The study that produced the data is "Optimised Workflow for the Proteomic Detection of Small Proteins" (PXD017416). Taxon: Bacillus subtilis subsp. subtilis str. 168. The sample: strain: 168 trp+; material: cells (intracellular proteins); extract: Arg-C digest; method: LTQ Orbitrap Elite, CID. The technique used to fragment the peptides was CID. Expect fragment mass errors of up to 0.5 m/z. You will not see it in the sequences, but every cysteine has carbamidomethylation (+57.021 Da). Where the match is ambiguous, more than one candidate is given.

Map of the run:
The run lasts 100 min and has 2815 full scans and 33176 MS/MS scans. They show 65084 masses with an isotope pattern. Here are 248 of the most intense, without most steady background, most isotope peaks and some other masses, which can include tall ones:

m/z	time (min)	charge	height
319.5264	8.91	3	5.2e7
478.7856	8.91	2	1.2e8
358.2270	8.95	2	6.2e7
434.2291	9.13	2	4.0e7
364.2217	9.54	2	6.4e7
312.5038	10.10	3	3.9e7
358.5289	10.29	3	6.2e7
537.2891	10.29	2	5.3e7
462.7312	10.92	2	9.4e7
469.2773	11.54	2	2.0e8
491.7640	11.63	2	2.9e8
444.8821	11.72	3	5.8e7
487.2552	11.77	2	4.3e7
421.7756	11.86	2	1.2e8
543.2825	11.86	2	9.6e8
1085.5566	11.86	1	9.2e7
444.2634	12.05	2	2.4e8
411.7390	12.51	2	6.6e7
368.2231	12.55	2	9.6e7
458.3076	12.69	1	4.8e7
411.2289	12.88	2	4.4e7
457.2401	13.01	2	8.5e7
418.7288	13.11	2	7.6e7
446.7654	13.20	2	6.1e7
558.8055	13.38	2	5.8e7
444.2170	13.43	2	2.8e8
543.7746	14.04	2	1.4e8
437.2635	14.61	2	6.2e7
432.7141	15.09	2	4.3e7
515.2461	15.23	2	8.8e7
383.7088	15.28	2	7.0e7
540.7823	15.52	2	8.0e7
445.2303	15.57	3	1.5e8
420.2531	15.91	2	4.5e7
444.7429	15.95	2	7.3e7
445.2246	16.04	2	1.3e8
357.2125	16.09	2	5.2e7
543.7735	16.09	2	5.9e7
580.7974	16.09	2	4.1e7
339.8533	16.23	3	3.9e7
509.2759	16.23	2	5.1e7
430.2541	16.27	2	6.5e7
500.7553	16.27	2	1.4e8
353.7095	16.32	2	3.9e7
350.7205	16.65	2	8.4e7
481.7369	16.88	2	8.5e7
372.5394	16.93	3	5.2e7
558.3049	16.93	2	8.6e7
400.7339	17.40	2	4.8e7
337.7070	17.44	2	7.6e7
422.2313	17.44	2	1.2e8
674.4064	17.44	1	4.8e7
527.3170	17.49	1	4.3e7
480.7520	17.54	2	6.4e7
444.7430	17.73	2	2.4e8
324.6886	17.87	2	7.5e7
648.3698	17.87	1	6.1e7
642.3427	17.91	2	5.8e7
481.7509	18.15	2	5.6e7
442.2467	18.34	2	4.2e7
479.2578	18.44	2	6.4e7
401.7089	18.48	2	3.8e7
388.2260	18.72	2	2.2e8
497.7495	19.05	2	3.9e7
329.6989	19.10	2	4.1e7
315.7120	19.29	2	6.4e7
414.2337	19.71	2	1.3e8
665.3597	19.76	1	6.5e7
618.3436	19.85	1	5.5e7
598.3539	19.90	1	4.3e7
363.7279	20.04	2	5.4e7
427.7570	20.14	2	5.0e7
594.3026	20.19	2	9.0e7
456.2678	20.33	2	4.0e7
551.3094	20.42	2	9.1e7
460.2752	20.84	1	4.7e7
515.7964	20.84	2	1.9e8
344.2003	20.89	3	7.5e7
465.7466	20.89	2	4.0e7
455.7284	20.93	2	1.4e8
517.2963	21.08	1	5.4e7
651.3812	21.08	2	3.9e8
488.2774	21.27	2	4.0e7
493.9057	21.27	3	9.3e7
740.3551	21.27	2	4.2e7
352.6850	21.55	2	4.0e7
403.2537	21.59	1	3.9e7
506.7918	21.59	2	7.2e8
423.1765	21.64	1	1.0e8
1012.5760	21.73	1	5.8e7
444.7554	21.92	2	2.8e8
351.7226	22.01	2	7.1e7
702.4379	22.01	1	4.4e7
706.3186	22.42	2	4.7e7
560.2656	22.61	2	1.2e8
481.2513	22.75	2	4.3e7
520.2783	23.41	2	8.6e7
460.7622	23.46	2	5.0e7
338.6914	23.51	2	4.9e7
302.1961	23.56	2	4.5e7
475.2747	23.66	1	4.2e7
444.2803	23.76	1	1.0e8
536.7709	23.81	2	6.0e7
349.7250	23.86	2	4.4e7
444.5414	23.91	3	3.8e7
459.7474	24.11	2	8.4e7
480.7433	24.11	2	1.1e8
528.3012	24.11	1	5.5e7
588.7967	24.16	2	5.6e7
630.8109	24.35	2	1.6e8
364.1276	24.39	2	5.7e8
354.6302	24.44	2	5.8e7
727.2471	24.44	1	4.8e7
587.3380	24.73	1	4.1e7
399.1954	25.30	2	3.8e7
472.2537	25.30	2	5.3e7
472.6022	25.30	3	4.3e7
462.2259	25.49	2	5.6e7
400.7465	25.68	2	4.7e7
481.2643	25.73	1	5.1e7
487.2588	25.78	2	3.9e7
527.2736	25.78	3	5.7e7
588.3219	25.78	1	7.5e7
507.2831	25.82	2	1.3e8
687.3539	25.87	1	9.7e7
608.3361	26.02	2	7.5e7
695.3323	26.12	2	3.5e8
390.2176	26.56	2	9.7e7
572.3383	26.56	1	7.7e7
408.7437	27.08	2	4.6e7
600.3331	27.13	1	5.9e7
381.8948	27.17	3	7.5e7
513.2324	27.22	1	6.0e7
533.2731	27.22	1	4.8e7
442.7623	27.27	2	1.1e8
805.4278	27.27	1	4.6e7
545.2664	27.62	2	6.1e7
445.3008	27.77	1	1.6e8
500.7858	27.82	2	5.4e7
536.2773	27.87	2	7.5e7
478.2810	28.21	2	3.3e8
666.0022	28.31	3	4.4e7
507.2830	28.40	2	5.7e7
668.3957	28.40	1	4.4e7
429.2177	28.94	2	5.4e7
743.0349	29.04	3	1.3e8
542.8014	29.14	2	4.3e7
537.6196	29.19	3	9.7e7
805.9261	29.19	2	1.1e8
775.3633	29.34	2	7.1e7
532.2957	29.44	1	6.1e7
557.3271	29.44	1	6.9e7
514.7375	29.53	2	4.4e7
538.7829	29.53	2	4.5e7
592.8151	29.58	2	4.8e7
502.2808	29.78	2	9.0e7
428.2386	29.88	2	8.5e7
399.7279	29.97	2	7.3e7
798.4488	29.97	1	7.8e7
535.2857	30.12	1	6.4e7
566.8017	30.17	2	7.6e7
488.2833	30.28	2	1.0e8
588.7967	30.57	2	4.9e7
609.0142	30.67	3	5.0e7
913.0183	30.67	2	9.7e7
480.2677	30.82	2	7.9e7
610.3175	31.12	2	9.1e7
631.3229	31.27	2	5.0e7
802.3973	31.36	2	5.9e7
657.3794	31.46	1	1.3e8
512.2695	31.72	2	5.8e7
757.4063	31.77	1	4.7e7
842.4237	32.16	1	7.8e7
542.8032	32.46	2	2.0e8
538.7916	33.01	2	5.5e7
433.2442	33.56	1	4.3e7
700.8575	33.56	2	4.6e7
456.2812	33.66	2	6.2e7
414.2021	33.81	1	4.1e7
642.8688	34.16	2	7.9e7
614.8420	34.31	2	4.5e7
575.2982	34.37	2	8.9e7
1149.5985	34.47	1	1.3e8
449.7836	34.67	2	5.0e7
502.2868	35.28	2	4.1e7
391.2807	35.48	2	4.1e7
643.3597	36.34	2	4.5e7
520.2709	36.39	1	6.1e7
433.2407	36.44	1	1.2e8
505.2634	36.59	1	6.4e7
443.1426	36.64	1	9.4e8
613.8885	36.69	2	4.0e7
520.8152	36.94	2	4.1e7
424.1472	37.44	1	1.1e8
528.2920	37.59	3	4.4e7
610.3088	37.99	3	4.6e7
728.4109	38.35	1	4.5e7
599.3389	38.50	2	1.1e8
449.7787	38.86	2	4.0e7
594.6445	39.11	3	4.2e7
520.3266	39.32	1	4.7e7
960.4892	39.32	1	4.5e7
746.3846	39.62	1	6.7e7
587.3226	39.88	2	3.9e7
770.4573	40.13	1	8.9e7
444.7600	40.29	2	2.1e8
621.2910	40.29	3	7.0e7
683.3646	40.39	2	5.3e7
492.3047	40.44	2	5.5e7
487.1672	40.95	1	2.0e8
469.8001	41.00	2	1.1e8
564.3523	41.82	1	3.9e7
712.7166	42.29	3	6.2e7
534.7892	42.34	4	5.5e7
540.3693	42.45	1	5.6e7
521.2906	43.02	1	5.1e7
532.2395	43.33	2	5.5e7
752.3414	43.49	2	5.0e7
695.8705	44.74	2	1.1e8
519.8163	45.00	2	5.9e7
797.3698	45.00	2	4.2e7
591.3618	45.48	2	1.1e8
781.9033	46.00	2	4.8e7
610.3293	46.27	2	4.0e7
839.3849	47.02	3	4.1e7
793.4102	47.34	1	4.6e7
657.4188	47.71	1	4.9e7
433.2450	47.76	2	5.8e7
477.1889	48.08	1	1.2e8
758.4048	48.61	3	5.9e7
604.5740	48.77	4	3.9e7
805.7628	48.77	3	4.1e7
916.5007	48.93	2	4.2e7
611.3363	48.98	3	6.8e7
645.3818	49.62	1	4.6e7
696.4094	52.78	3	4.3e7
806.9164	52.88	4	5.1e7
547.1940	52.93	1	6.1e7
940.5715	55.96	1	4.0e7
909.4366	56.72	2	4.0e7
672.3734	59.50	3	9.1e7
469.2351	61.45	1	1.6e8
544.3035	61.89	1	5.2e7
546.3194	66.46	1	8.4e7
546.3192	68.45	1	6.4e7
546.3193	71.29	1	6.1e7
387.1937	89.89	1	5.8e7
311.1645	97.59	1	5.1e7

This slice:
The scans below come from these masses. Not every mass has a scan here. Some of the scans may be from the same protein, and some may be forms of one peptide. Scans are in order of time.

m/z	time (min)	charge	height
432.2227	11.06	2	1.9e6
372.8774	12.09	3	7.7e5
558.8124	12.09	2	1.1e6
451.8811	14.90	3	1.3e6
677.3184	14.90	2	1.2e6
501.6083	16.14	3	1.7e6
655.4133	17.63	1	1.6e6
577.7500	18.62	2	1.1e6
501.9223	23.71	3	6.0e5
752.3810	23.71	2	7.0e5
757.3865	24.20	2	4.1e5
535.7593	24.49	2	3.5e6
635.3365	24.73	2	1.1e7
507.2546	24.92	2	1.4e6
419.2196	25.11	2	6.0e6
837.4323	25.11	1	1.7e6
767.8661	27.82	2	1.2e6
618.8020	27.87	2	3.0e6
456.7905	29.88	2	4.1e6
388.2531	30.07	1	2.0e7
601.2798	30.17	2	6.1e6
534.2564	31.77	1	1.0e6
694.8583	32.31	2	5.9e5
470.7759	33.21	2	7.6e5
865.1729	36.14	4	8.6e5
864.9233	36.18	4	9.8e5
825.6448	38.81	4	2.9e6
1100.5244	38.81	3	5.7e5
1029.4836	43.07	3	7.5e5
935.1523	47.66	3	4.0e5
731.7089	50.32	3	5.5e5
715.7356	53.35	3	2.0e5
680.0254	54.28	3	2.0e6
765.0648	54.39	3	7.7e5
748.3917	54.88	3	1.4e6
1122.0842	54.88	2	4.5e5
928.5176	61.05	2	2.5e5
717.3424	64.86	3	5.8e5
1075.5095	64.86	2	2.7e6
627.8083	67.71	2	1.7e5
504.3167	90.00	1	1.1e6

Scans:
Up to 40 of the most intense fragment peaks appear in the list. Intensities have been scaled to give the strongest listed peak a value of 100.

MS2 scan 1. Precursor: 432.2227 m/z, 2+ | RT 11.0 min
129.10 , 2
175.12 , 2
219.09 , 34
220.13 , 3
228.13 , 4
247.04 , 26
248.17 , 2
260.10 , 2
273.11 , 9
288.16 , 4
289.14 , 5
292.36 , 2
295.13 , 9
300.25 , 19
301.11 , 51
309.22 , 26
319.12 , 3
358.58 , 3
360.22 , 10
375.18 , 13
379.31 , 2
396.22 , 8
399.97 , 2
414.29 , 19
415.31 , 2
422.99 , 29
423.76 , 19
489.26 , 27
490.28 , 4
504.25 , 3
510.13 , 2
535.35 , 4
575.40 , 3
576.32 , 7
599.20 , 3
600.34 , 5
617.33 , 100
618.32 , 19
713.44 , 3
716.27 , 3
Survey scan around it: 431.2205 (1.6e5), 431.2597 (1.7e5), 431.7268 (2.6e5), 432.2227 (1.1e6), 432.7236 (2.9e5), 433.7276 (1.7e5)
Peak labels:
175.12: y(1)
219.09: a(2)
247.04: b(2)
289.14: y(2)
300.25: y(5)-H2O++
309.22: y(5)++
360.22: y(3)
375.18: b(3)
422.99: parent-H2O++
489.26: y(4)
490.28: y(4) isotope
504.25: b(4)
575.40: b(5)
599.20: y(5)-H2O
600.34: y(5)-NH3
617.33: y(5)
618.32: y(5) isotope
716.27: y(6)
Top candidate: FVQEANR (0.99)

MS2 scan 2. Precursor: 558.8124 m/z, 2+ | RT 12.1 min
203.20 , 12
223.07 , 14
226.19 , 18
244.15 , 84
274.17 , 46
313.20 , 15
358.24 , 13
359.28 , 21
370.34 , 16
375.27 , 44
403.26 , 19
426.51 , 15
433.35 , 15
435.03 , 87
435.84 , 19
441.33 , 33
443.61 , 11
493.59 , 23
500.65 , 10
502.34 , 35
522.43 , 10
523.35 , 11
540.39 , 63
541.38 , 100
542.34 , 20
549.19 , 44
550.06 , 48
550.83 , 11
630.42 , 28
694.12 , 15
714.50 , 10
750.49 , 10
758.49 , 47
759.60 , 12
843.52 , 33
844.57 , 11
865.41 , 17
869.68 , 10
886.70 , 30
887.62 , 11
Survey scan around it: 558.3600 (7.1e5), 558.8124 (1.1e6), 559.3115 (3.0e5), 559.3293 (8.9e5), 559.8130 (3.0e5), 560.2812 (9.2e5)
Peak labels:
203.20: a(2)
274.17: y(2)
359.28: b(3)
403.26: y(3)
493.59: y(8)++
502.34: y(4)
550.06: parent-H2O++
630.42: y(5)
714.50: b(6)
758.49: y(6)
759.60: y(6) isotope
843.52: b(7)
844.57: b(7) isotope
886.70: y(7)
887.62: y(7) isotope
Top candidate: MVQQKVEVR (0.99)

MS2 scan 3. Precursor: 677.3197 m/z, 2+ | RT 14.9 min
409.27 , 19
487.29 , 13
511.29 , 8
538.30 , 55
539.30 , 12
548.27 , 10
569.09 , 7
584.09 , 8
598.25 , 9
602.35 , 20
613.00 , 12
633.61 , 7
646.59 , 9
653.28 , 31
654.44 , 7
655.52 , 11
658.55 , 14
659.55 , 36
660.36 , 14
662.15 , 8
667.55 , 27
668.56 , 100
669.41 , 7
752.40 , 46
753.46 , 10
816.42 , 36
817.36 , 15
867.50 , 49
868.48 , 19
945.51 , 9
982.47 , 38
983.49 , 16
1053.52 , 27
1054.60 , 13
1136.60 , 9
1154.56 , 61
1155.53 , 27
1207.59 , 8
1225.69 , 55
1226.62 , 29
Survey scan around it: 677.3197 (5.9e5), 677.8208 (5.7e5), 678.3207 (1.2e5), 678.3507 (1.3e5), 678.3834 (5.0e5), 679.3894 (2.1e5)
Peak labels:
409.27: y(3)
487.29: b(5)
538.30: y(4)
539.30: y(4) isotope
602.35: b(6)
653.28: y(5)
654.44: y(5) isotope
668.56: parent-H2O++
752.40: y(6)
753.46: y(6) isotope
816.42: b(8)
817.36: b(8) isotope
867.50: y(7)
868.48: y(7) isotope
945.51: b(9)
982.47: y(8)
983.49: y(8) isotope
1053.52: y(9)
1054.60: y(9) isotope
1136.60: y(10)-H2O
1154.56: y(10)
1155.53: y(10) isotope
1207.59: y(11)-H2O
1225.69: y(11)
1226.62: y(11) isotope
Top candidate: KATADDVDEAYR (0.99)

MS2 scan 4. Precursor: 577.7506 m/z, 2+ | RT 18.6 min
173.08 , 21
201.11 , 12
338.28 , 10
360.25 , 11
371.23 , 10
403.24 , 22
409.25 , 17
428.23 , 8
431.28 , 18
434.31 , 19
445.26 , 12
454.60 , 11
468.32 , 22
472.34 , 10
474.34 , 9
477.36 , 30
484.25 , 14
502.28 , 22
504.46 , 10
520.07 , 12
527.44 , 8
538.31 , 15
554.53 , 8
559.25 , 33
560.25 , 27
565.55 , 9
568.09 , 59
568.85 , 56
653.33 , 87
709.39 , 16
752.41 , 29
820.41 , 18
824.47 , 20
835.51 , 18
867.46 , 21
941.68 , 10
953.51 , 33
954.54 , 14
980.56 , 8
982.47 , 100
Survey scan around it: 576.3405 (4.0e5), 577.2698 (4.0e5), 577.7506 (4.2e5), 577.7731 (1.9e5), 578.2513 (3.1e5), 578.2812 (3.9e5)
Compared with scan 3, the neutral mass is about 199.14 Da lighter. The peaks in common include scan 3's y(3), y(4), y(5), y(6), y(7) and y(8). Shifted by that mass: that scan's b(6) to 403.24 (b(4) here).
Peak labels:
173.08: b(2)
338.28: y(2)
403.24: b(4)
409.25: y(3)
434.31: y(7)++
484.25: b(5)-H2O
502.28: b(5)
527.44: y(9)++
538.31: y(4)
653.33: y(5)
752.41: y(6)
867.46: y(7)
980.56: b(9)
982.47: y(8)
Top candidate: TADDVDEAYR (0.99)

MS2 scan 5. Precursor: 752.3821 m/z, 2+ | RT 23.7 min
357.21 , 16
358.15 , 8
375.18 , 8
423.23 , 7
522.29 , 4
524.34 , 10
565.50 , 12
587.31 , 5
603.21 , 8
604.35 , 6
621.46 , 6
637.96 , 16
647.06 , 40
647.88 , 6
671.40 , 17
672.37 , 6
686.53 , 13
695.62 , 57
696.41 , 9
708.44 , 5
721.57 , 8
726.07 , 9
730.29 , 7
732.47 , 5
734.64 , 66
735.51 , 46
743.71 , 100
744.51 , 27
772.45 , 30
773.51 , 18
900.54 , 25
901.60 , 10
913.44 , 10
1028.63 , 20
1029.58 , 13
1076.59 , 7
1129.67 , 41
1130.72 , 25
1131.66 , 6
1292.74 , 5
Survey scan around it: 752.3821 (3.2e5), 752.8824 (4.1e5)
Peak labels:
357.21: b(3)-H2O
375.18: b(3)
423.23: y(3)
524.34: y(4)
565.50: y(9)++
587.31: b(5)-NH3
604.35: b(5)
637.96: y(10)-H2O++
647.06: y(10)++
671.40: y(5)
672.37: y(5) isotope
686.53: y(11)-H2O++
695.62: y(11)++
732.47: b(6)
743.71: parent-H2O++
772.45: y(6)
773.51: y(6) isotope
900.54: y(7)
901.60: y(7) isotope
1028.63: y(8)
1029.58: y(8) isotope
1129.67: y(9)
1130.72: y(9) isotope
1292.74: y(10)
Top candidate: NPYTQKTFTTFR (0.99)

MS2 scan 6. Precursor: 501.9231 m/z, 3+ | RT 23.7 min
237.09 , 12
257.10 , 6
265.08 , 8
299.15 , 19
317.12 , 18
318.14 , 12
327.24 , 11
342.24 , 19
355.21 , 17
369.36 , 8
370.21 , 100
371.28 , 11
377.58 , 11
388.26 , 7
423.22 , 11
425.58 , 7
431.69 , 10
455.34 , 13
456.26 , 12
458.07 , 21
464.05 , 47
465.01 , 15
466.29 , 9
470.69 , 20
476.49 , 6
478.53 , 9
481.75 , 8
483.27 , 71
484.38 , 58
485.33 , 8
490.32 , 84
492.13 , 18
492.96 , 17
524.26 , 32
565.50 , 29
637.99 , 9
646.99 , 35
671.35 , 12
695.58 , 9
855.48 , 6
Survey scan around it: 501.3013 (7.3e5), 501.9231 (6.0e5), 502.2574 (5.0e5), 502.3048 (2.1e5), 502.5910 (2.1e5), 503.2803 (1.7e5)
The same neutral mass as scan 5, at another charge and at about the same time. Recurring here: scan 5's y(3), y(4), y(5), y(9)++, y(10)++ and y(11)++.
Peak labels:
423.22: y(3)
431.69: y(10)+++
464.05: y(11)+++
481.75: b(8)-H2O++
524.26: y(4)
565.50: y(9)++
637.99: y(10)-H2O++
646.99: y(10)++
671.35: y(5)
695.58: y(11)++
Top candidate: NPYTQKTFTTFR (0.99)

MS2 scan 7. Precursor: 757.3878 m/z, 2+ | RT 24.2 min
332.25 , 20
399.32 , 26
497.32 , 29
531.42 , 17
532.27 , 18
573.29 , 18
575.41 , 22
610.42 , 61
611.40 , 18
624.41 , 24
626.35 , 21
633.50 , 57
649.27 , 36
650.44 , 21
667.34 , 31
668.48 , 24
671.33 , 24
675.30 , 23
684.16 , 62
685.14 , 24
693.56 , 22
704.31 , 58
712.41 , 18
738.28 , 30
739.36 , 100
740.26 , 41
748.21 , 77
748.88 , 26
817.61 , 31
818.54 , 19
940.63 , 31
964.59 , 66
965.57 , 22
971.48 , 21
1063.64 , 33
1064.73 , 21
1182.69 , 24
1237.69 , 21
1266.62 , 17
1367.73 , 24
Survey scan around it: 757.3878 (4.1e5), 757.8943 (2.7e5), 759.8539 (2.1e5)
Peak labels:
332.25: y(3)
532.27: b(5)-H2O
575.41: y(5)
624.41: y(11)-H2O++
633.50: y(11)++
684.16: y(12)++
704.31: y(6)
748.21: parent-H2O++
817.61: y(7)
818.54: y(7) isotope
964.59: y(8)
965.57: y(8) isotope
1063.64: y(9)
1064.73: y(9) isotope
1182.69: b(10)
1367.73: b(12)
Top candidate: FTSDVFLEKDGKK (0.90)

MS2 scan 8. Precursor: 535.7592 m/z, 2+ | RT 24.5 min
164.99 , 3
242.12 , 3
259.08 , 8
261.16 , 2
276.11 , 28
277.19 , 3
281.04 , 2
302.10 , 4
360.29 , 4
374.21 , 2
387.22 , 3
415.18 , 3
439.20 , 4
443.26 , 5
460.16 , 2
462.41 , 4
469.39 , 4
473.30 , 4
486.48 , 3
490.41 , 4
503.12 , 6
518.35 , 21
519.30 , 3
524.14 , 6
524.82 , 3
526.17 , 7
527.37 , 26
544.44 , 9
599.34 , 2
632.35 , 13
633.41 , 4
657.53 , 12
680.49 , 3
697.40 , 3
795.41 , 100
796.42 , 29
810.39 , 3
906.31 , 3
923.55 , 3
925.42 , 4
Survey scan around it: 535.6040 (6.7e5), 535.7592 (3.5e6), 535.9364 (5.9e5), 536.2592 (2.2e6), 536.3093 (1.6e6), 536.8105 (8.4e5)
Peak labels:
259.08: b(2)-NH3
261.16: y(2)
276.11: b(2)
374.21: y(3)
439.20: b(3)
462.41: y(7)++
632.35: y(5)
633.41: y(5) isotope
697.40: b(5)
795.41: y(6)
796.42: y(6) isotope
810.39: b(6)
923.55: y(7)
Top candidate: FQYEELNK (0.99)

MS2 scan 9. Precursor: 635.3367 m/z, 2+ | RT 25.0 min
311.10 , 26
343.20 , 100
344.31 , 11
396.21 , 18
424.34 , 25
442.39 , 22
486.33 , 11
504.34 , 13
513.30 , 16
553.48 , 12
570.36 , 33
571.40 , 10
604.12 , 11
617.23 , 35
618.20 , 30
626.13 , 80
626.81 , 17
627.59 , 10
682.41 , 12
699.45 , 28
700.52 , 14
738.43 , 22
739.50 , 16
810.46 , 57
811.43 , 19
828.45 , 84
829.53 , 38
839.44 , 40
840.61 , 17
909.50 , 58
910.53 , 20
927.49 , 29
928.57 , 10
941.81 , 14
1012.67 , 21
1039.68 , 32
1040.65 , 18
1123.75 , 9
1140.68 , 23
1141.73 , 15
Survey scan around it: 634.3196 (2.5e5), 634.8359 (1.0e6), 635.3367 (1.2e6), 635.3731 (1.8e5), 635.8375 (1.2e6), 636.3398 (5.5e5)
Peak labels:
311.10: b(3)-H2O
343.20: y(3)
424.34: y(4)-H2O or b(4)-H2O
442.39: y(4)
513.30: y(5)
570.36: y(6)
626.13: parent-H2O++
682.41: y(7)-NH3 or b(6)-H2O
699.45: y(7)
700.52: y(7) isotope
810.46: b(8)-H2O
828.45: y(8)
829.53: y(8) isotope
909.50: b(9)-H2O
910.53: b(9)-H2O isotope
927.49: b(9)
928.57: b(9) isotope
1012.67: y(10)
1140.68: y(11)
1141.73: y(11) isotope
Top candidate: EQAIEEGAVPVK (0.99)

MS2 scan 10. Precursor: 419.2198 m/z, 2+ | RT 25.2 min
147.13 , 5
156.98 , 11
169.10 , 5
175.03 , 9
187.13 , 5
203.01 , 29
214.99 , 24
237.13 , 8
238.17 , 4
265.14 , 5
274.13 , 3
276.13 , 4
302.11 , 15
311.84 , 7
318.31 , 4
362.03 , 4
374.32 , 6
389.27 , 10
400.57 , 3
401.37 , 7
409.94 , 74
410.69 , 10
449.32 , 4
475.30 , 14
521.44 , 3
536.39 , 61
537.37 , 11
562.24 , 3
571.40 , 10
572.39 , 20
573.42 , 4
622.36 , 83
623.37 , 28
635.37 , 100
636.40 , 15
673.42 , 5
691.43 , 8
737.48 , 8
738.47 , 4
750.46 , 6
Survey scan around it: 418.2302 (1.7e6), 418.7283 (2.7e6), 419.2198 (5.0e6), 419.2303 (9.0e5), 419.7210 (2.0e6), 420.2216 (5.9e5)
Peak labels:
147.13: y(1)
175.03: a(2)
203.01: b(2)
274.13: a(3)
276.13: y(2)
302.11: b(3)
318.31: y(5)++
389.27: y(3)
409.94: parent-H2O++
449.32: b(4)
536.39: y(4)
537.37: y(4) isotope
562.24: b(5)
635.37: y(5)
636.40: y(5) isotope
673.42: b(6)-H2O
691.43: b(6)
750.46: y(6)
Top candidate: SDVFLEK (0.99)

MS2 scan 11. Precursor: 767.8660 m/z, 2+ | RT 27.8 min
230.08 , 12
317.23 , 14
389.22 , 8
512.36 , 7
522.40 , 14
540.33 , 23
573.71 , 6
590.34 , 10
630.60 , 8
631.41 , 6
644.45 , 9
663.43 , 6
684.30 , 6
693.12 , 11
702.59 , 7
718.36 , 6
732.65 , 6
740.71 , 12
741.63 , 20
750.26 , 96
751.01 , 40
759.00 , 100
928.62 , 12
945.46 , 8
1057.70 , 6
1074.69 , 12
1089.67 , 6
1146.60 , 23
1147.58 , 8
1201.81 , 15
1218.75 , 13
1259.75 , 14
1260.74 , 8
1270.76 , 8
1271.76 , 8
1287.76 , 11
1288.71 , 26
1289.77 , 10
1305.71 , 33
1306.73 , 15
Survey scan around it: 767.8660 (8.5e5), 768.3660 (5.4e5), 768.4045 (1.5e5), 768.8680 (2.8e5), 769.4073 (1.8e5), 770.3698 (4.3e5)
Peak labels:
230.08: y(2)
317.23: y(3)
389.22: b(3)
573.71: y(11)++
590.34: y(6)
630.60: y(12)++
718.36: y(7)
759.00: parent-H2O++
928.62: b(8)-NH3
945.46: b(8)
1057.70: b(9)-NH3
1074.69: b(9)
1089.67: y(10)
1146.60: y(11)
1147.58: y(11) isotope
1201.81: b(11)-NH3
1218.75: b(11)
1259.75: y(12)
1260.74: y(12) isotope
1287.76: b(12)-H2O
1288.71: b(12)-NH3
1289.77: b(12)-NH3 isotope
1305.71: b(12)
1306.73: b(12) isotope
Top candidate: QFIGGKWQEGSSPN (0.99)

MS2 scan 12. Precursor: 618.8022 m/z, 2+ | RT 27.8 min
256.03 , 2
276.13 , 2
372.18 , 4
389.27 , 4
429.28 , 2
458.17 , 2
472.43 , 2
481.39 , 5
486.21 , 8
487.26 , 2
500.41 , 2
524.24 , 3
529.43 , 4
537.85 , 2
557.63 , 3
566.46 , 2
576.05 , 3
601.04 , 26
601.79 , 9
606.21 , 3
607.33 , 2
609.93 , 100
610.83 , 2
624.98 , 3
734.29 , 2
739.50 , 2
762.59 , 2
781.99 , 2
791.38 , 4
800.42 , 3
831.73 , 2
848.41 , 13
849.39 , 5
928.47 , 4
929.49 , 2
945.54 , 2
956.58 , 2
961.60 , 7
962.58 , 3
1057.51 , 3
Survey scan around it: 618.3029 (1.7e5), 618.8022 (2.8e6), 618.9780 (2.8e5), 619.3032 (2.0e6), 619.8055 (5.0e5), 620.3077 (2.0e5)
Compared with scan 11, this peptide measures about 298.13 Da lighter. The peaks in common include that scan's b(3) and b(8). Shifted by that mass, divided by the ion's charge: scan 11's y(10) to 791.38 (y(7) here), y(11) to 848.41 (y(8) here), y(12) to 961.60 (y(9) here), y(12)++ to 481.39 (y(9)++ here).
Peak labels:
276.13: b(2)
372.18: b(3)-NH3
389.27: b(3)
429.28: b(4)-NH3
481.39: y(9)++
486.21: b(5)-NH3
487.26: b(5)-NH3 isotope
606.21: y(5)
609.93: parent-H2O++
734.29: y(6)
791.38: y(7)
800.42: b(7)-NH3
848.41: y(8)
849.39: y(8) isotope
928.47: b(8)-NH3
929.49: b(8)-NH3 isotope
945.54: b(8)
961.60: y(9)
962.58: y(9) isotope
1057.51: b(9)-NH3
Top candidate: QFIGGKWQEGS (0.99)

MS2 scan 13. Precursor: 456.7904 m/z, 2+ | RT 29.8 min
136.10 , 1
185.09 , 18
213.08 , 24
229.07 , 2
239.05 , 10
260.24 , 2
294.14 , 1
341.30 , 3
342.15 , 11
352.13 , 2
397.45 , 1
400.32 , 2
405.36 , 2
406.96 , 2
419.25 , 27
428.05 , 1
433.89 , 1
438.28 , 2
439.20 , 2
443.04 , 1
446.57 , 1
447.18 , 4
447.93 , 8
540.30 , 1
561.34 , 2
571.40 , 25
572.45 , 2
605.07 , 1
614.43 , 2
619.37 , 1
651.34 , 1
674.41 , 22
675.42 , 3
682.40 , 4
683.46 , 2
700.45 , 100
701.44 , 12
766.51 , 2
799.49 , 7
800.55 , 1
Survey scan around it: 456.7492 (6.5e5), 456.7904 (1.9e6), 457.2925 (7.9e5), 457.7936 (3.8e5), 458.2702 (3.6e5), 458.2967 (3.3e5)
Peak labels:
185.09: a(2)
213.08: b(2)
260.24: y(2)
342.15: b(3)
447.93: parent-H2O++
540.30: b(5)
571.40: y(5)
572.45: y(5) isotope
682.40: y(6)-H2O
700.45: y(6)
701.44: y(6) isotope
766.51: b(7)
799.49: y(7)
800.55: y(7) isotope
Top candidate: IVEPTILK (0.99)

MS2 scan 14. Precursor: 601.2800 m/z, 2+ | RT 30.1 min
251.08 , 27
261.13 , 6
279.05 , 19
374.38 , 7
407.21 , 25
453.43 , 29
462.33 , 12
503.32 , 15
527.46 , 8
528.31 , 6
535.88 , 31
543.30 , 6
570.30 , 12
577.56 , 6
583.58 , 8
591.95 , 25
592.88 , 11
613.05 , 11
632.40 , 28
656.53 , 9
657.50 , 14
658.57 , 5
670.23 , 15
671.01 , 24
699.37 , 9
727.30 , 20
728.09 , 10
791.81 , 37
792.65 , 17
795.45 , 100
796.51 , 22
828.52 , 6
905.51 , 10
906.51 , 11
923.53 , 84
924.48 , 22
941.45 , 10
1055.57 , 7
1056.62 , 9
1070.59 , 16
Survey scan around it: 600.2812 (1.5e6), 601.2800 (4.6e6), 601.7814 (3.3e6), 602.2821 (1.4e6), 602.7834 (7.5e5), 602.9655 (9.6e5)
Against scan 8, the neutral mass is about 131.04 Da heavier. Recurring here: that scan's y(3), y(5), y(6), y(7) and y(7)++. Shifted by that mass: that scan's b(2) to 407.21 (b(3) here), b(3) to 570.30 (b(4) here), b(5) to 828.52 (b(6) here), b(6) to 941.45 (b(7) here).
Peak labels:
251.08: a(2)
279.05: b(2)
374.38: y(3)
407.21: b(3)
453.43: y(7)-H2O++
462.33: y(7)++
503.32: y(4)
535.88: y(8)++
570.30: b(4)
632.40: y(5)
699.37: b(5)
795.45: y(6)
796.51: y(6) isotope
828.52: b(6)
905.51: y(7)-H2O
906.51: y(7)-NH3
923.53: y(7)
941.45: b(7)
1055.57: b(8)
1070.59: y(8)
Top candidate: MFQYEELNK (0.99)

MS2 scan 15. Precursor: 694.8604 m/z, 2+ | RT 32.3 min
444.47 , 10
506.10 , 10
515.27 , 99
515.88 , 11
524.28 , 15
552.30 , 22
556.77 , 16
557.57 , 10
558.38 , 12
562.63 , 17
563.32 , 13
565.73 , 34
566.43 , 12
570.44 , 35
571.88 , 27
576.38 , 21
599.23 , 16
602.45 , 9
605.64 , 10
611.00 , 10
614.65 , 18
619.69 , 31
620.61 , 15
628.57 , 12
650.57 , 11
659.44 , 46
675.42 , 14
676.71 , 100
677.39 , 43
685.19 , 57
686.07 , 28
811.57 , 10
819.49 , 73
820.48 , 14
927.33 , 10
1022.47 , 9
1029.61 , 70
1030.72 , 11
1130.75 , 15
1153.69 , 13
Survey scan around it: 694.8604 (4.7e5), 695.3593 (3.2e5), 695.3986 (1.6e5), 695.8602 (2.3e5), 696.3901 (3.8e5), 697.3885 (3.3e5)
Peak labels:
444.47: y(4)
515.27: y(10)++
552.30: b(5)-H2O
565.73: y(11)++
570.44: b(5)
602.45: y(6)
659.44: y(7)
819.49: y(8)
820.48: y(8) isotope
927.33: b(9)-H2O
1029.61: y(10)
1030.72: y(10) isotope
1130.75: y(11)
1153.69: b(11)-H2O
Top candidate: EETPICGGTLIAK (0.99)

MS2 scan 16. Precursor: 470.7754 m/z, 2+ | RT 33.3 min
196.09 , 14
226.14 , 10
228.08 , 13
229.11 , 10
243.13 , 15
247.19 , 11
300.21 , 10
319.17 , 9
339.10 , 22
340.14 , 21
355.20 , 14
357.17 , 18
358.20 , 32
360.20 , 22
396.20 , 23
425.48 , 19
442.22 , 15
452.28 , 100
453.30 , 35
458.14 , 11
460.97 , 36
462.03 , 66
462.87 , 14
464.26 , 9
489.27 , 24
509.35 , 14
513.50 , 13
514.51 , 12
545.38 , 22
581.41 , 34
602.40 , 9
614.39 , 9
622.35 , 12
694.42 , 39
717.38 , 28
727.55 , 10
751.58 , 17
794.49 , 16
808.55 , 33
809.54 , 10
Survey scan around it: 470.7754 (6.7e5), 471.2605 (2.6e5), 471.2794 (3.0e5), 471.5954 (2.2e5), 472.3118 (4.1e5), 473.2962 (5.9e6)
Peak labels:
226.14: b(2)
247.19: y(3)
360.20: y(4)
452.28: b(4)
453.30: b(4) isotope
462.03: parent-H2O++
489.27: y(5)
581.41: b(5)
602.40: y(6)
694.42: b(6)
751.58: b(7)
794.49: y(8)-H2O
808.55: b(8)
809.54: b(8) isotope
Top candidate: KPLLELGGN (0.99)

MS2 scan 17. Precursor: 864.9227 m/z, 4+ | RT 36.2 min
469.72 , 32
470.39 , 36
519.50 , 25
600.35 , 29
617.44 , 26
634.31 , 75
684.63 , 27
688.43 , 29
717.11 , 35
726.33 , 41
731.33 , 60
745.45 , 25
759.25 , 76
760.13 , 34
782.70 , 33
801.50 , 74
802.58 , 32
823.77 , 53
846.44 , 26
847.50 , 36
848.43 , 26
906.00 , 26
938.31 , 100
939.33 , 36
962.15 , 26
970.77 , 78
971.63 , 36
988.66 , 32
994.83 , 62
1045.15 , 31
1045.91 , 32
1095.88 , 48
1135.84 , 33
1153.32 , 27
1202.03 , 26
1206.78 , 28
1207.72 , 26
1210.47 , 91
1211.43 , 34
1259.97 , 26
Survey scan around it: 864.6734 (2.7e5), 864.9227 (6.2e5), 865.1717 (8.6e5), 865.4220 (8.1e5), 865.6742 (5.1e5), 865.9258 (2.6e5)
Peak labels:
519.50: b(9)++
600.35: y(6)-NH3
617.44: y(6)
684.63: b(12)++
688.43: b(6)
731.33: y(21)+++
745.45: y(7)
801.50: b(7)
802.58: b(7) isotope
823.77: y(16)++ or b(22)+++
906.00: b(16)++
970.77: b(17)++
988.66: y(10)
994.83: y(19)++
1045.91: y(20)++
1095.88: y(21)++
1135.84: y(11)
1202.03: y(23)-H2O++ or y(23)-NH3++
1206.78: y(12)
1207.72: y(12) isotope
1210.47: y(23)++
1259.97: y(24)++
Top candidate: RIETGMIHVNDTTINDEPN[+0.9840]VAFGGEKQSGLGR (0.70); alternatively RIETGMIHVN[+0.9840]DTTINDEPNVAFGGEKQSGLGR (0.10)
The site of the modification is ambiguous.

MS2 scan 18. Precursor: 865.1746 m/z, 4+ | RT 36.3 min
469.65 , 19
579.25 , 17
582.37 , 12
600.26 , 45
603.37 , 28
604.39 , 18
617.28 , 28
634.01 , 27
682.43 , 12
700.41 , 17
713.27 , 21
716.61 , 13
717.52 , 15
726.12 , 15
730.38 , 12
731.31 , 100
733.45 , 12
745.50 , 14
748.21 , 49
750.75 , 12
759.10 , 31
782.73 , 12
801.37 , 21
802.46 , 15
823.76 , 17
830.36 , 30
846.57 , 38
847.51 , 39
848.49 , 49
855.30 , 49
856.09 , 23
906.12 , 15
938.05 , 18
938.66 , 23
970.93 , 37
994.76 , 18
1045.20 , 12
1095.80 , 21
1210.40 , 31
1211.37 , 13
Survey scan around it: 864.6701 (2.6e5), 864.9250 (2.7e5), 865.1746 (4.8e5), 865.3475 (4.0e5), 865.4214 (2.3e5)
Peak labels:
469.65: b(8)++
617.28: y(6)
745.50: y(7)
759.10: y(15)++
801.37: b(7)
823.76: y(16)++ or b(22)+++
938.05: y(18)++
970.93: b(17)++
994.76: y(19)++
1045.20: y(20)++
1095.80: y(21)++
1210.40: y(23)++
Top candidate: RIETGMIHVN[+0.9840]DTTINDEPNVAFGGEKQSGLGR picked at isotope +1 (0.60); alternatively RIETGMIHVNDTTINDEPN[+0.9840]VAFGGEKQSGLGR picked at isotope +1 (0.25)

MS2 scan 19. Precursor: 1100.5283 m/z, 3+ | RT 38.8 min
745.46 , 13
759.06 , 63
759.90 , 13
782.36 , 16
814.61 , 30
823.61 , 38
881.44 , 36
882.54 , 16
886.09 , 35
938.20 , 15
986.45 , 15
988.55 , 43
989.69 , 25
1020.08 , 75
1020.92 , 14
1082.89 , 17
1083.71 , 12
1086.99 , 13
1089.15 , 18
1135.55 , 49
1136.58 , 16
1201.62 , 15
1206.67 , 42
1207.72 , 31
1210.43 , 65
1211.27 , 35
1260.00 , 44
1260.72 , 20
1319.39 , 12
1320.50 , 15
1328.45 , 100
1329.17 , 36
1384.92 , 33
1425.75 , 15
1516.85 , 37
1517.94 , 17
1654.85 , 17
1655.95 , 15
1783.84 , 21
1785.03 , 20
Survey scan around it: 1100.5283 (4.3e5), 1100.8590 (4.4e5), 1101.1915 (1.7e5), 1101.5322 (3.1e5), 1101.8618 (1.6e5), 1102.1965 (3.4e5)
Peak labels:
745.46: y(7)
759.06: y(15)++
782.36: b(7)
823.61: y(16)++
881.44: b(8)
882.54: b(8) isotope
886.09: y(25)+++
938.20: y(18)++
988.55: y(10)
989.69: y(10) isotope
1020.08: y(29)+++
1082.89: b(20)++
1135.55: y(11)
1136.58: y(11) isotope
1206.67: y(12)
1207.72: y(12) isotope
1210.43: y(23)++
1260.00: y(24)++
1319.39: y(25)-H2O++
1328.45: y(25)++
1384.92: y(26)++
1425.75: b(13)
1516.85: y(15)
1517.94: y(15) isotope
1654.85: b(15)
1655.95: b(15) isotope
1783.84: b(16)
1785.03: b(16) isotope
Top candidate: IETGMIHVNDTTINDEPNVAFGGEKQSGLGR (0.90)

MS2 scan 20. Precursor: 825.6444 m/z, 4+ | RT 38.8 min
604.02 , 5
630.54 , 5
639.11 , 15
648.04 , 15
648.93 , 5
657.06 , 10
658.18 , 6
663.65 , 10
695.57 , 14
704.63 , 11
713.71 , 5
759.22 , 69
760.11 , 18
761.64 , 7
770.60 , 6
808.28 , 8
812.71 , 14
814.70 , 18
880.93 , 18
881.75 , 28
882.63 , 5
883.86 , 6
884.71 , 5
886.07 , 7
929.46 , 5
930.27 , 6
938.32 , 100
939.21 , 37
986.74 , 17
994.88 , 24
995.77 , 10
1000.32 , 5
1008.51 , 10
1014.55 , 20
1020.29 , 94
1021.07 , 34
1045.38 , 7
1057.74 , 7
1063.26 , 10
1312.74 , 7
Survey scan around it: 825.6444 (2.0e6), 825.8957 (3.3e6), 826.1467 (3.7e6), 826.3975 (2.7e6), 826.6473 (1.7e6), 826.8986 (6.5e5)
Same neutral mass as scan 19, in a different charge state and at about the same time. The peaks in common include scan 19's b(8), y(15)++, y(18)++, y(25)+++ and y(29)+++.
Peak labels:
604.02: y(12)++
657.06: b(12)++
663.65: y(19)+++
713.71: b(13)++
759.22: y(15)++
770.60: b(14)++
814.70: y(16)-H2O++
881.75: b(8)
882.63: b(8) isotope
886.07: y(25)+++
938.32: y(18)++
994.88: y(19)++
1020.29: y(29)+++
1045.38: y(20)++
1063.26: y(30)+++
1312.74: b(12)
Top candidate: IETGMIHVNDTTINDEPNVAFGGEKQSGLGR (0.90)

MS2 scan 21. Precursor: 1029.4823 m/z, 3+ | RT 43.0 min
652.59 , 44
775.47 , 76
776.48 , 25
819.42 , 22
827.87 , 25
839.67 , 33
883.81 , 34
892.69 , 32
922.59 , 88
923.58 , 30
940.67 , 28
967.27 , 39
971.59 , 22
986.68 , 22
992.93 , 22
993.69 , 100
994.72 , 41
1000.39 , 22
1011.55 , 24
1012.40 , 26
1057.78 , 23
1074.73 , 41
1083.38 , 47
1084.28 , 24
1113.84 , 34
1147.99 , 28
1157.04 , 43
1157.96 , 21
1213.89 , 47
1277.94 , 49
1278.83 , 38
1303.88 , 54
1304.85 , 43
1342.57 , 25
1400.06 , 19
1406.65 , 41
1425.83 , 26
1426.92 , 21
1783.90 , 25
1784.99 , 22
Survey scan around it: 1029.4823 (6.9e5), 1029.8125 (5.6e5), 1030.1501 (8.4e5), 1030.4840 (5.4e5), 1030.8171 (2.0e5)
Against scan 19, the neutral mass is about 213.14 Da lighter. Shared peaks include that scan's b(13), b(16) and b(20)++. Shifted by that mass, divided by the ion's charge: scan 19's y(10) to 775.47 (y(8) here), y(11) to 922.59 (y(9) here), y(12) to 993.69 (y(10) here), y(15) to 1303.88 (y(13) here), y(15)++ to 652.59 (y(13)++ here).
Peak labels:
652.59: y(13)++
775.47: y(8)
776.48: y(8) isotope
827.87: b(15)++
892.69: b(16)++
922.59: y(9)
923.58: y(9) isotope
967.27: b(27)+++
993.69: y(10)
994.72: y(10) isotope
1083.38: b(20)++
1147.99: b(21)-H2O++ or b(21)-NH3++
1157.04: b(21)++
1213.89: b(23)++
1277.94: b(24)++ or y(24)++
1303.88: y(13)
1304.85: y(13) isotope
1342.57: b(25)++
1406.65: b(26)++
1425.83: b(13)
1426.92: b(13) isotope
1783.90: b(16)
1784.99: b(16) isotope
Top candidate: IETGMIHVNDTTINDEPNVAFGGEKQSGL (0.90)

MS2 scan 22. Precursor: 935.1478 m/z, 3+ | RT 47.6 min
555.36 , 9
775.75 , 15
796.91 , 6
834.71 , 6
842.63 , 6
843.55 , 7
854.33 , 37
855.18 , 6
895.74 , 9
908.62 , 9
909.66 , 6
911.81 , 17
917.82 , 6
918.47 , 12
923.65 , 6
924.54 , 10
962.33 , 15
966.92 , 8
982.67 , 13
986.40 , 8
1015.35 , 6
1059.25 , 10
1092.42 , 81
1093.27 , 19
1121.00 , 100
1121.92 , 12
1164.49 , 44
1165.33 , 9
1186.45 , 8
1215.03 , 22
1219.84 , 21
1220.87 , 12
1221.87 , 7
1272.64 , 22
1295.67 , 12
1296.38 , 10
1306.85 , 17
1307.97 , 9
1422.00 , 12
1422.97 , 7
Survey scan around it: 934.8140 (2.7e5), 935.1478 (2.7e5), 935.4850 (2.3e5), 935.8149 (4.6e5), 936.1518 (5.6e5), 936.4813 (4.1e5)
Peak labels: none made
Top candidate: unassigned

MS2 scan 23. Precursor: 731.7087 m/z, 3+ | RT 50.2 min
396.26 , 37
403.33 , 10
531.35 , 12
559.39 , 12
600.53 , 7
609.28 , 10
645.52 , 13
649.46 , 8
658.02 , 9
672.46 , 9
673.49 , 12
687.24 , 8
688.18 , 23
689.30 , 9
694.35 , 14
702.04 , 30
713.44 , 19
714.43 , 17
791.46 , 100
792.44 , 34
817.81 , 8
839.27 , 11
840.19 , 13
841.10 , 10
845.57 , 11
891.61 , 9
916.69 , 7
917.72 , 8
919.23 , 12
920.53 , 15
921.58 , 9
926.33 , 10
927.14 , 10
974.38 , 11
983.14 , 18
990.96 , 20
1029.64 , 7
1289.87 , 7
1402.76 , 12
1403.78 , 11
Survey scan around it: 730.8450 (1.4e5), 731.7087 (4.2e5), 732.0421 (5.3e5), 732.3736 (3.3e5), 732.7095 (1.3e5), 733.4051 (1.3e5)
Peak labels:
396.26: y(6)++
403.33: y(3)
531.35: y(4)
559.39: b(5)
672.46: b(6)
694.35: y(5)
702.04: b(12)++
791.46: y(6)
792.44: y(6) isotope
817.81: y(13)++
891.61: y(14)++
916.69: b(8)
920.53: y(7)
921.58: y(7) isotope
1029.64: b(9)
1402.76: b(12)
1403.78: b(12) isotope
Top candidate: GKLLFIEDIDEEPYQIDR (0.99)

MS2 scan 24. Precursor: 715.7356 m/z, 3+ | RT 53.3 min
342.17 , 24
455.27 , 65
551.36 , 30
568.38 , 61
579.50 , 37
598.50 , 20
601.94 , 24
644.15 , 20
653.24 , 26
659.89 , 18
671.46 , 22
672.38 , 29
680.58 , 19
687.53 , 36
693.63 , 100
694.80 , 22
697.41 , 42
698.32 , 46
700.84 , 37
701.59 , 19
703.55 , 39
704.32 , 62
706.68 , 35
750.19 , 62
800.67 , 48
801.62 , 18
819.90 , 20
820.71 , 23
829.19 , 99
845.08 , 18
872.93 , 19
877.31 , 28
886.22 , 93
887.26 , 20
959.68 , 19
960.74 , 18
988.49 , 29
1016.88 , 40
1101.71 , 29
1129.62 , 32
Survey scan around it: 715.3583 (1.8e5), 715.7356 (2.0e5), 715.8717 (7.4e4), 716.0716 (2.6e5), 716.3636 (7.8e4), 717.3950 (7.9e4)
Peak labels:
579.50: y(10)++
644.15: y(11)++
693.63: y(12)++
706.68: b(14)++
750.19: y(13)++
800.67: y(14)++
829.19: y(15)++
886.22: y(16)++
959.68: y(8) or y(17)++
988.49: b(10)
1016.88: y(19)++
Top candidate: LGGFNGTIVEPTILKDVKPF (0.90)

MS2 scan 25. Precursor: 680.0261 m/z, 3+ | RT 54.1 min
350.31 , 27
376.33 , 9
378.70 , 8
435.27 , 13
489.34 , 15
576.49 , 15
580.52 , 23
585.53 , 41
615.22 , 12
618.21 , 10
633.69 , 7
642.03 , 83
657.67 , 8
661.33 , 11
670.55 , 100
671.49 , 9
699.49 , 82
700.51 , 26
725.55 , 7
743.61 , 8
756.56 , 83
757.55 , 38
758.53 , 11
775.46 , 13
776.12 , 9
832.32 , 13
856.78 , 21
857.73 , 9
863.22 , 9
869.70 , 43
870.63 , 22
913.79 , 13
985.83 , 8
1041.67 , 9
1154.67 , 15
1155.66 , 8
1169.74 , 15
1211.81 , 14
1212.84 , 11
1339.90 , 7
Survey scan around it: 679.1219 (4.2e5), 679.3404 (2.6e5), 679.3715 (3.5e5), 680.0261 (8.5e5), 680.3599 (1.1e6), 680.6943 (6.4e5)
Peak labels:
350.31: y(6)++
376.33: y(3)
435.27: y(8)++
489.34: y(4)
576.49: b(11)-H2O++
585.53: b(11)++
642.03: b(12)++
661.33: b(13)-H2O++
670.55: b(13)++
699.49: y(6)
700.51: y(6) isotope
725.55: b(7)-H2O
743.61: b(7)
756.56: y(7)
757.55: y(7) isotope
775.46: b(15)++
832.32: b(16)++
869.70: y(8)
870.63: y(8) isotope
1169.74: b(11)
1339.90: b(13)
Top candidate: KVGDPMDPDTIIGPLINSR (0.90)

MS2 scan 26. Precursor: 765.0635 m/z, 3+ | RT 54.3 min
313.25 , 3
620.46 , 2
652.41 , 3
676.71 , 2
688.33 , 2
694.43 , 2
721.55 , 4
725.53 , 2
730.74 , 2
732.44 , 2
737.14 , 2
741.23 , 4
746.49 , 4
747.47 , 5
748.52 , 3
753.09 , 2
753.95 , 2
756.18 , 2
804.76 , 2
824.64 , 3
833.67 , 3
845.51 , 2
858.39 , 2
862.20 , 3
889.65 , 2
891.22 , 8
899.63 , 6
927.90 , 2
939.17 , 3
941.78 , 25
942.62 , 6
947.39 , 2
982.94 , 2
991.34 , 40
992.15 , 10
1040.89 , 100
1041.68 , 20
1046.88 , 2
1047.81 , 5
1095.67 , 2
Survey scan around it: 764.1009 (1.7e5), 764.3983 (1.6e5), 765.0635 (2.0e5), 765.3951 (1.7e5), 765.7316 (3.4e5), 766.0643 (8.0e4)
Peak labels:
313.25: b(3)
620.46: y(11)++
891.22: y(16)++
941.78: y(17)++ or b(9)
991.34: y(18)++
1040.89: y(19)++
Top candidate: NVVVTDIAEIGDSFVEHPVPR (0.85)

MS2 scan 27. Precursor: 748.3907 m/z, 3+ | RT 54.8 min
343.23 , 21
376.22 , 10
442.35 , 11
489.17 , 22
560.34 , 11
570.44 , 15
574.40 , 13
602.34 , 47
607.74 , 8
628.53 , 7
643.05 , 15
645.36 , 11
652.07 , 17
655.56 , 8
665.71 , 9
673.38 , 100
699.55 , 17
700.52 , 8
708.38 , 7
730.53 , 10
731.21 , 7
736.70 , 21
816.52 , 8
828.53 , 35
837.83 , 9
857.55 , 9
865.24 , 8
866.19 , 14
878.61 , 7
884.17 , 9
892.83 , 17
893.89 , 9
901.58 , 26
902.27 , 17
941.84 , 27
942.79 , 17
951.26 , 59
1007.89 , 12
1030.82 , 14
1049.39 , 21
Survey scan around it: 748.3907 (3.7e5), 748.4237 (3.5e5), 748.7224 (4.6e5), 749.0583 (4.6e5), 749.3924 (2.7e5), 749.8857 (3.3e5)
Compared with scan 9, this peptide measures about 973.49 Da heavier. The peaks in common include that scan's y(3), y(4), y(6) and y(8).
Peak labels:
343.23: y(3)
442.35: y(4)
570.44: y(6)
643.05: b(12)-H2O++
652.07: b(12)++
699.55: y(7) or b(13)-H2O++
708.38: b(13)++
828.53: y(8)
837.83: b(15)++
865.24: y(16)++
866.19: b(16)++
901.58: b(17)++
951.26: b(18)++
1007.89: y(19)++
1049.39: b(20)++ or y(20)-H2O++
Top candidate: QTDGLMKTVEQAIEEGAVPVK (0.99)

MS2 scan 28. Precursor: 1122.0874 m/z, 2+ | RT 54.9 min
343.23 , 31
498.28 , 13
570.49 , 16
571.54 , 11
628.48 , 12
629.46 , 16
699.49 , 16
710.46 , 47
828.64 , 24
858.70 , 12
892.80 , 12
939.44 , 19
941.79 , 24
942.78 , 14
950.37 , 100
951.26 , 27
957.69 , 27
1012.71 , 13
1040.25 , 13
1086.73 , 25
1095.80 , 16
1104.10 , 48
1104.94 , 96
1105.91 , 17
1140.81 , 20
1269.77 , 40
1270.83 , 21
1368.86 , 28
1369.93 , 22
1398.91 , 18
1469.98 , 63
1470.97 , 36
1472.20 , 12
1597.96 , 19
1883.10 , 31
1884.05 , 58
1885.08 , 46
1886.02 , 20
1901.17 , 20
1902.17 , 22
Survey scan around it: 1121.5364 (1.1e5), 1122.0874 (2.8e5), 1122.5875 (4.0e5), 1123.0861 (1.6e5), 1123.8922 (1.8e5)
Same neutral mass as scan 27, in a different charge state and at about the same time. The peaks in common include that scan's y(3), y(6) and y(8).
Peak labels:
343.23: y(3)
498.28: b(5)-NH3 or y(10)-H2O++
570.49: y(6)
628.48: b(6)-H2O
629.46: b(6)-NH3
699.49: y(7)
828.64: y(8)
858.70: b(8)-NH3
941.79: y(9)
942.78: y(9) isotope
950.37: y(18)++
957.69: b(9)-NH3
1012.71: y(10)
1086.73: b(10)-NH3
1140.81: y(11)
1269.77: y(12)
1270.83: y(12) isotope
1368.86: y(13)
1369.93: y(13) isotope
1398.91: b(13)-NH3
1469.98: y(14)
1470.97: y(14) isotope
1597.96: y(15)
1883.10: b(18)-H2O
1884.05: b(18)-NH3
1885.08: b(18)-NH3 isotope
1901.17: b(18)
1902.17: b(18) isotope
Top candidate: QTDGLMKTVEQAIEEGAVPVK (0.99)

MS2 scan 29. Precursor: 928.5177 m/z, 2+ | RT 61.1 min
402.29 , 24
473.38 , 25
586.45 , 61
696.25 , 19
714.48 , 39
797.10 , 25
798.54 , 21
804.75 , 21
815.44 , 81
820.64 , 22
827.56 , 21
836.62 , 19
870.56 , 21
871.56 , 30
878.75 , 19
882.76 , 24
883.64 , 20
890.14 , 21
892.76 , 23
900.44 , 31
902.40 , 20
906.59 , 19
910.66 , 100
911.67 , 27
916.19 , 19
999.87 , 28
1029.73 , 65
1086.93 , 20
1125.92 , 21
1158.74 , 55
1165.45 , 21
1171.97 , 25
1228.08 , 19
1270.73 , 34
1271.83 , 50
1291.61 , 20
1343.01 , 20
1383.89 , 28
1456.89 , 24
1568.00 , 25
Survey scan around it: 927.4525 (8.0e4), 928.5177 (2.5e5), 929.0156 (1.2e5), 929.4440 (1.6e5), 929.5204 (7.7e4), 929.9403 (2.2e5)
Peak labels:
402.29: y(3)
473.38: y(4)
586.45: y(5)
714.48: y(6)
798.54: y(7)-NH3
815.44: y(7)
827.56: b(8)
900.44: y(16)++
910.66: y(8)-H2O or b(9)-H2O
1029.73: y(9)
1158.74: y(10)
1270.73: b(12)
1271.83: y(11)
1343.01: y(12)
1383.89: b(13)
1456.89: y(13)
1568.00: b(15)
Top candidate: GQTLNALETLTQLALNR (0.99)

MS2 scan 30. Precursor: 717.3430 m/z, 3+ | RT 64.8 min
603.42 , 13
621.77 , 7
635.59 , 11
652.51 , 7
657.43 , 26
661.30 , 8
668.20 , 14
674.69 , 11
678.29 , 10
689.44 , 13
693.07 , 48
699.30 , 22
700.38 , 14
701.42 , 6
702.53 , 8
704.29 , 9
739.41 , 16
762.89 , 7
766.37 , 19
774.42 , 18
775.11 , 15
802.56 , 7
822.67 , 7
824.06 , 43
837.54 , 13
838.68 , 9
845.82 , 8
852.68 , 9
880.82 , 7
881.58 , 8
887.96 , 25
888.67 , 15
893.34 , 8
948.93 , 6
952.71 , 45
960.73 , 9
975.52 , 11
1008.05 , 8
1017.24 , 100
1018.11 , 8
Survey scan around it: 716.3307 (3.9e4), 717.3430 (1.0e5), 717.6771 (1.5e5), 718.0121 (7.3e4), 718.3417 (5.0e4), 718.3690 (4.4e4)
Peak labels:
603.42: y(5)
621.77: b(11)++
657.43: b(12)++
693.07: b(13)++
766.37: y(6)
774.42: b(14)++
824.06: b(15)++
837.54: y(7)
887.96: b(16)++
952.71: b(17)++
1017.24: b(18)++
Top candidate: GEDEQEALEKLAAYVQEEV (0.90)

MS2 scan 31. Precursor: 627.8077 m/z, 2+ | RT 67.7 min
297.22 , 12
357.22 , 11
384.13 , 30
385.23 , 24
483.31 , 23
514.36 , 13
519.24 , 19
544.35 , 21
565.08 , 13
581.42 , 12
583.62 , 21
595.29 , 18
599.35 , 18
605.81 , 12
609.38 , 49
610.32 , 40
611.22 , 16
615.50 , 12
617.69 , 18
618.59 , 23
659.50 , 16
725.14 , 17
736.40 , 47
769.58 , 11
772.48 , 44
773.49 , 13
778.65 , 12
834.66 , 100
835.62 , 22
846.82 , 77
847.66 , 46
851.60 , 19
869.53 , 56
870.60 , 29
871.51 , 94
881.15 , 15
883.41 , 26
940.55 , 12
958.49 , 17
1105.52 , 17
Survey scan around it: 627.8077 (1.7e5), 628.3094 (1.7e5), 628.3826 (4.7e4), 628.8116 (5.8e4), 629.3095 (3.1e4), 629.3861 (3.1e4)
Peak labels:
297.22: y(2)
384.13: y(3)
483.31: y(4)
519.24: b(4)
736.40: y(7)
772.48: b(7)
773.49: b(7) isotope
871.51: b(8)
883.41: y(8)
940.55: b(9)-H2O
958.49: b(9)
1105.52: b(10)
Top candidate: EELFGPVVSFM (0.99)

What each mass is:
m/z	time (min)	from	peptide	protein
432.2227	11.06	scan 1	FVQEANR	crh
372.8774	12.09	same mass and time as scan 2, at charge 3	MVQQKVEVR	crh
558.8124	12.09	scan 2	MVQQKVEVR	crh
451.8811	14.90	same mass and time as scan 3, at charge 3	KATADDVDEAYR	yfmT
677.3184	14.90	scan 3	KATADDVDEAYR	yfmT
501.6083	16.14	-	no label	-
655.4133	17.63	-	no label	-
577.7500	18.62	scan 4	TADDVDEAYR	yfmT
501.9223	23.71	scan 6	NPYTQKTFTTFR	yfmT
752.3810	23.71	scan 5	NPYTQKTFTTFR	yfmT
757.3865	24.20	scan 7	FTSDVFLEKDGKK	crh
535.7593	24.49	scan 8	FQYEELNK	yfmT
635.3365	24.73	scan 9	EQAIEEGAVPVK	yfmT
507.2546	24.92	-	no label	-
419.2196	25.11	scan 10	SDVFLEK	crh
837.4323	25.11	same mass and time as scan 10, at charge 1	SDVFLEK	crh
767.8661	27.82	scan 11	QFIGGKWQEGSSPN	yfmT
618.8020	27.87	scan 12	QFIGGKWQEGS	yfmT
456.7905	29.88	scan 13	IVEPTILK	yfmT
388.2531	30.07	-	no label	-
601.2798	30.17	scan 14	MFQYEELNK	yfmT
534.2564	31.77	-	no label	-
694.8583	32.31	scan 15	EETPICGGTLIAK	yfmT
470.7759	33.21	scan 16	KPLLELGGN	yfmT
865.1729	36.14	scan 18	RIETGMIHVN[+0.9840]DTTINDEPNVAFGGEKQSGLGR picked at isotope +1 (uncertain)	yfmT
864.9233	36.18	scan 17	RIETGMIHVNDTTINDEPN[+0.9840]VAFGGEKQSGLGR (uncertain)	yfmT, if the peptide is right
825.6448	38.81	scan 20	IETGMIHVNDTTINDEPNVAFGGEKQSGLGR	yfmT
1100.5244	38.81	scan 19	IETGMIHVNDTTINDEPNVAFGGEKQSGLGR	yfmT
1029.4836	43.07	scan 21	IETGMIHVNDTTINDEPNVAFGGEKQSGL	yfmT
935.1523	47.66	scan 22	no label	-
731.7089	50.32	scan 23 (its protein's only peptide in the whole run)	GKLLFIEDIDEEPYQIDR	ykfA (rests on one peptide)
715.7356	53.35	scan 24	LGGFNGTIVEPTILKDVKPF	yfmT
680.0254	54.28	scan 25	KVGDPMDPDTIIGPLINSR	yfmT
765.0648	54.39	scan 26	NVVVTDIAEIGDSFVEHPVPR	yfmT
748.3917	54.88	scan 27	QTDGLMKTVEQAIEEGAVPVK	yfmT
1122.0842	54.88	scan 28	QTDGLMKTVEQAIEEGAVPVK	yfmT
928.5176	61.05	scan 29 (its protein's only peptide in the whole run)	GQTLNALETLTQLALNR	khpB (rests on one peptide)
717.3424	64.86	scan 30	GEDEQEALEKLAAYVQEEV	crh
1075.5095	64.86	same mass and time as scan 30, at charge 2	GEDEQEALEKLAAYVQEEV	crh
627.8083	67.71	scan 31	EELFGPVVSFM	yfmT
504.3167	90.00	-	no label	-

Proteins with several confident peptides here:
- Scans 1, 2, 7, 10 and 30: 5 peptides of HPr-like protein Crh (crh, O06976). These scans cover residues 1-9, 22-41 and 67-85 of its 85 residues.
- Scans 3, 4, 5, 6, 8, 9, 11, 12, 13, 14, 15, 16, 18, 19, 20, 21, 24, 25, 26, 27, 28 and 31: 19 peptides of Benzaldehyde dehydrogenase YfmT (yfmT, O06478). These scans cover residues 1-23, 29-52, 180-192, 205-225, 249-257, 315-374, 380-390 and 427-458 of its 485 residues. Scan 17 may belong here too.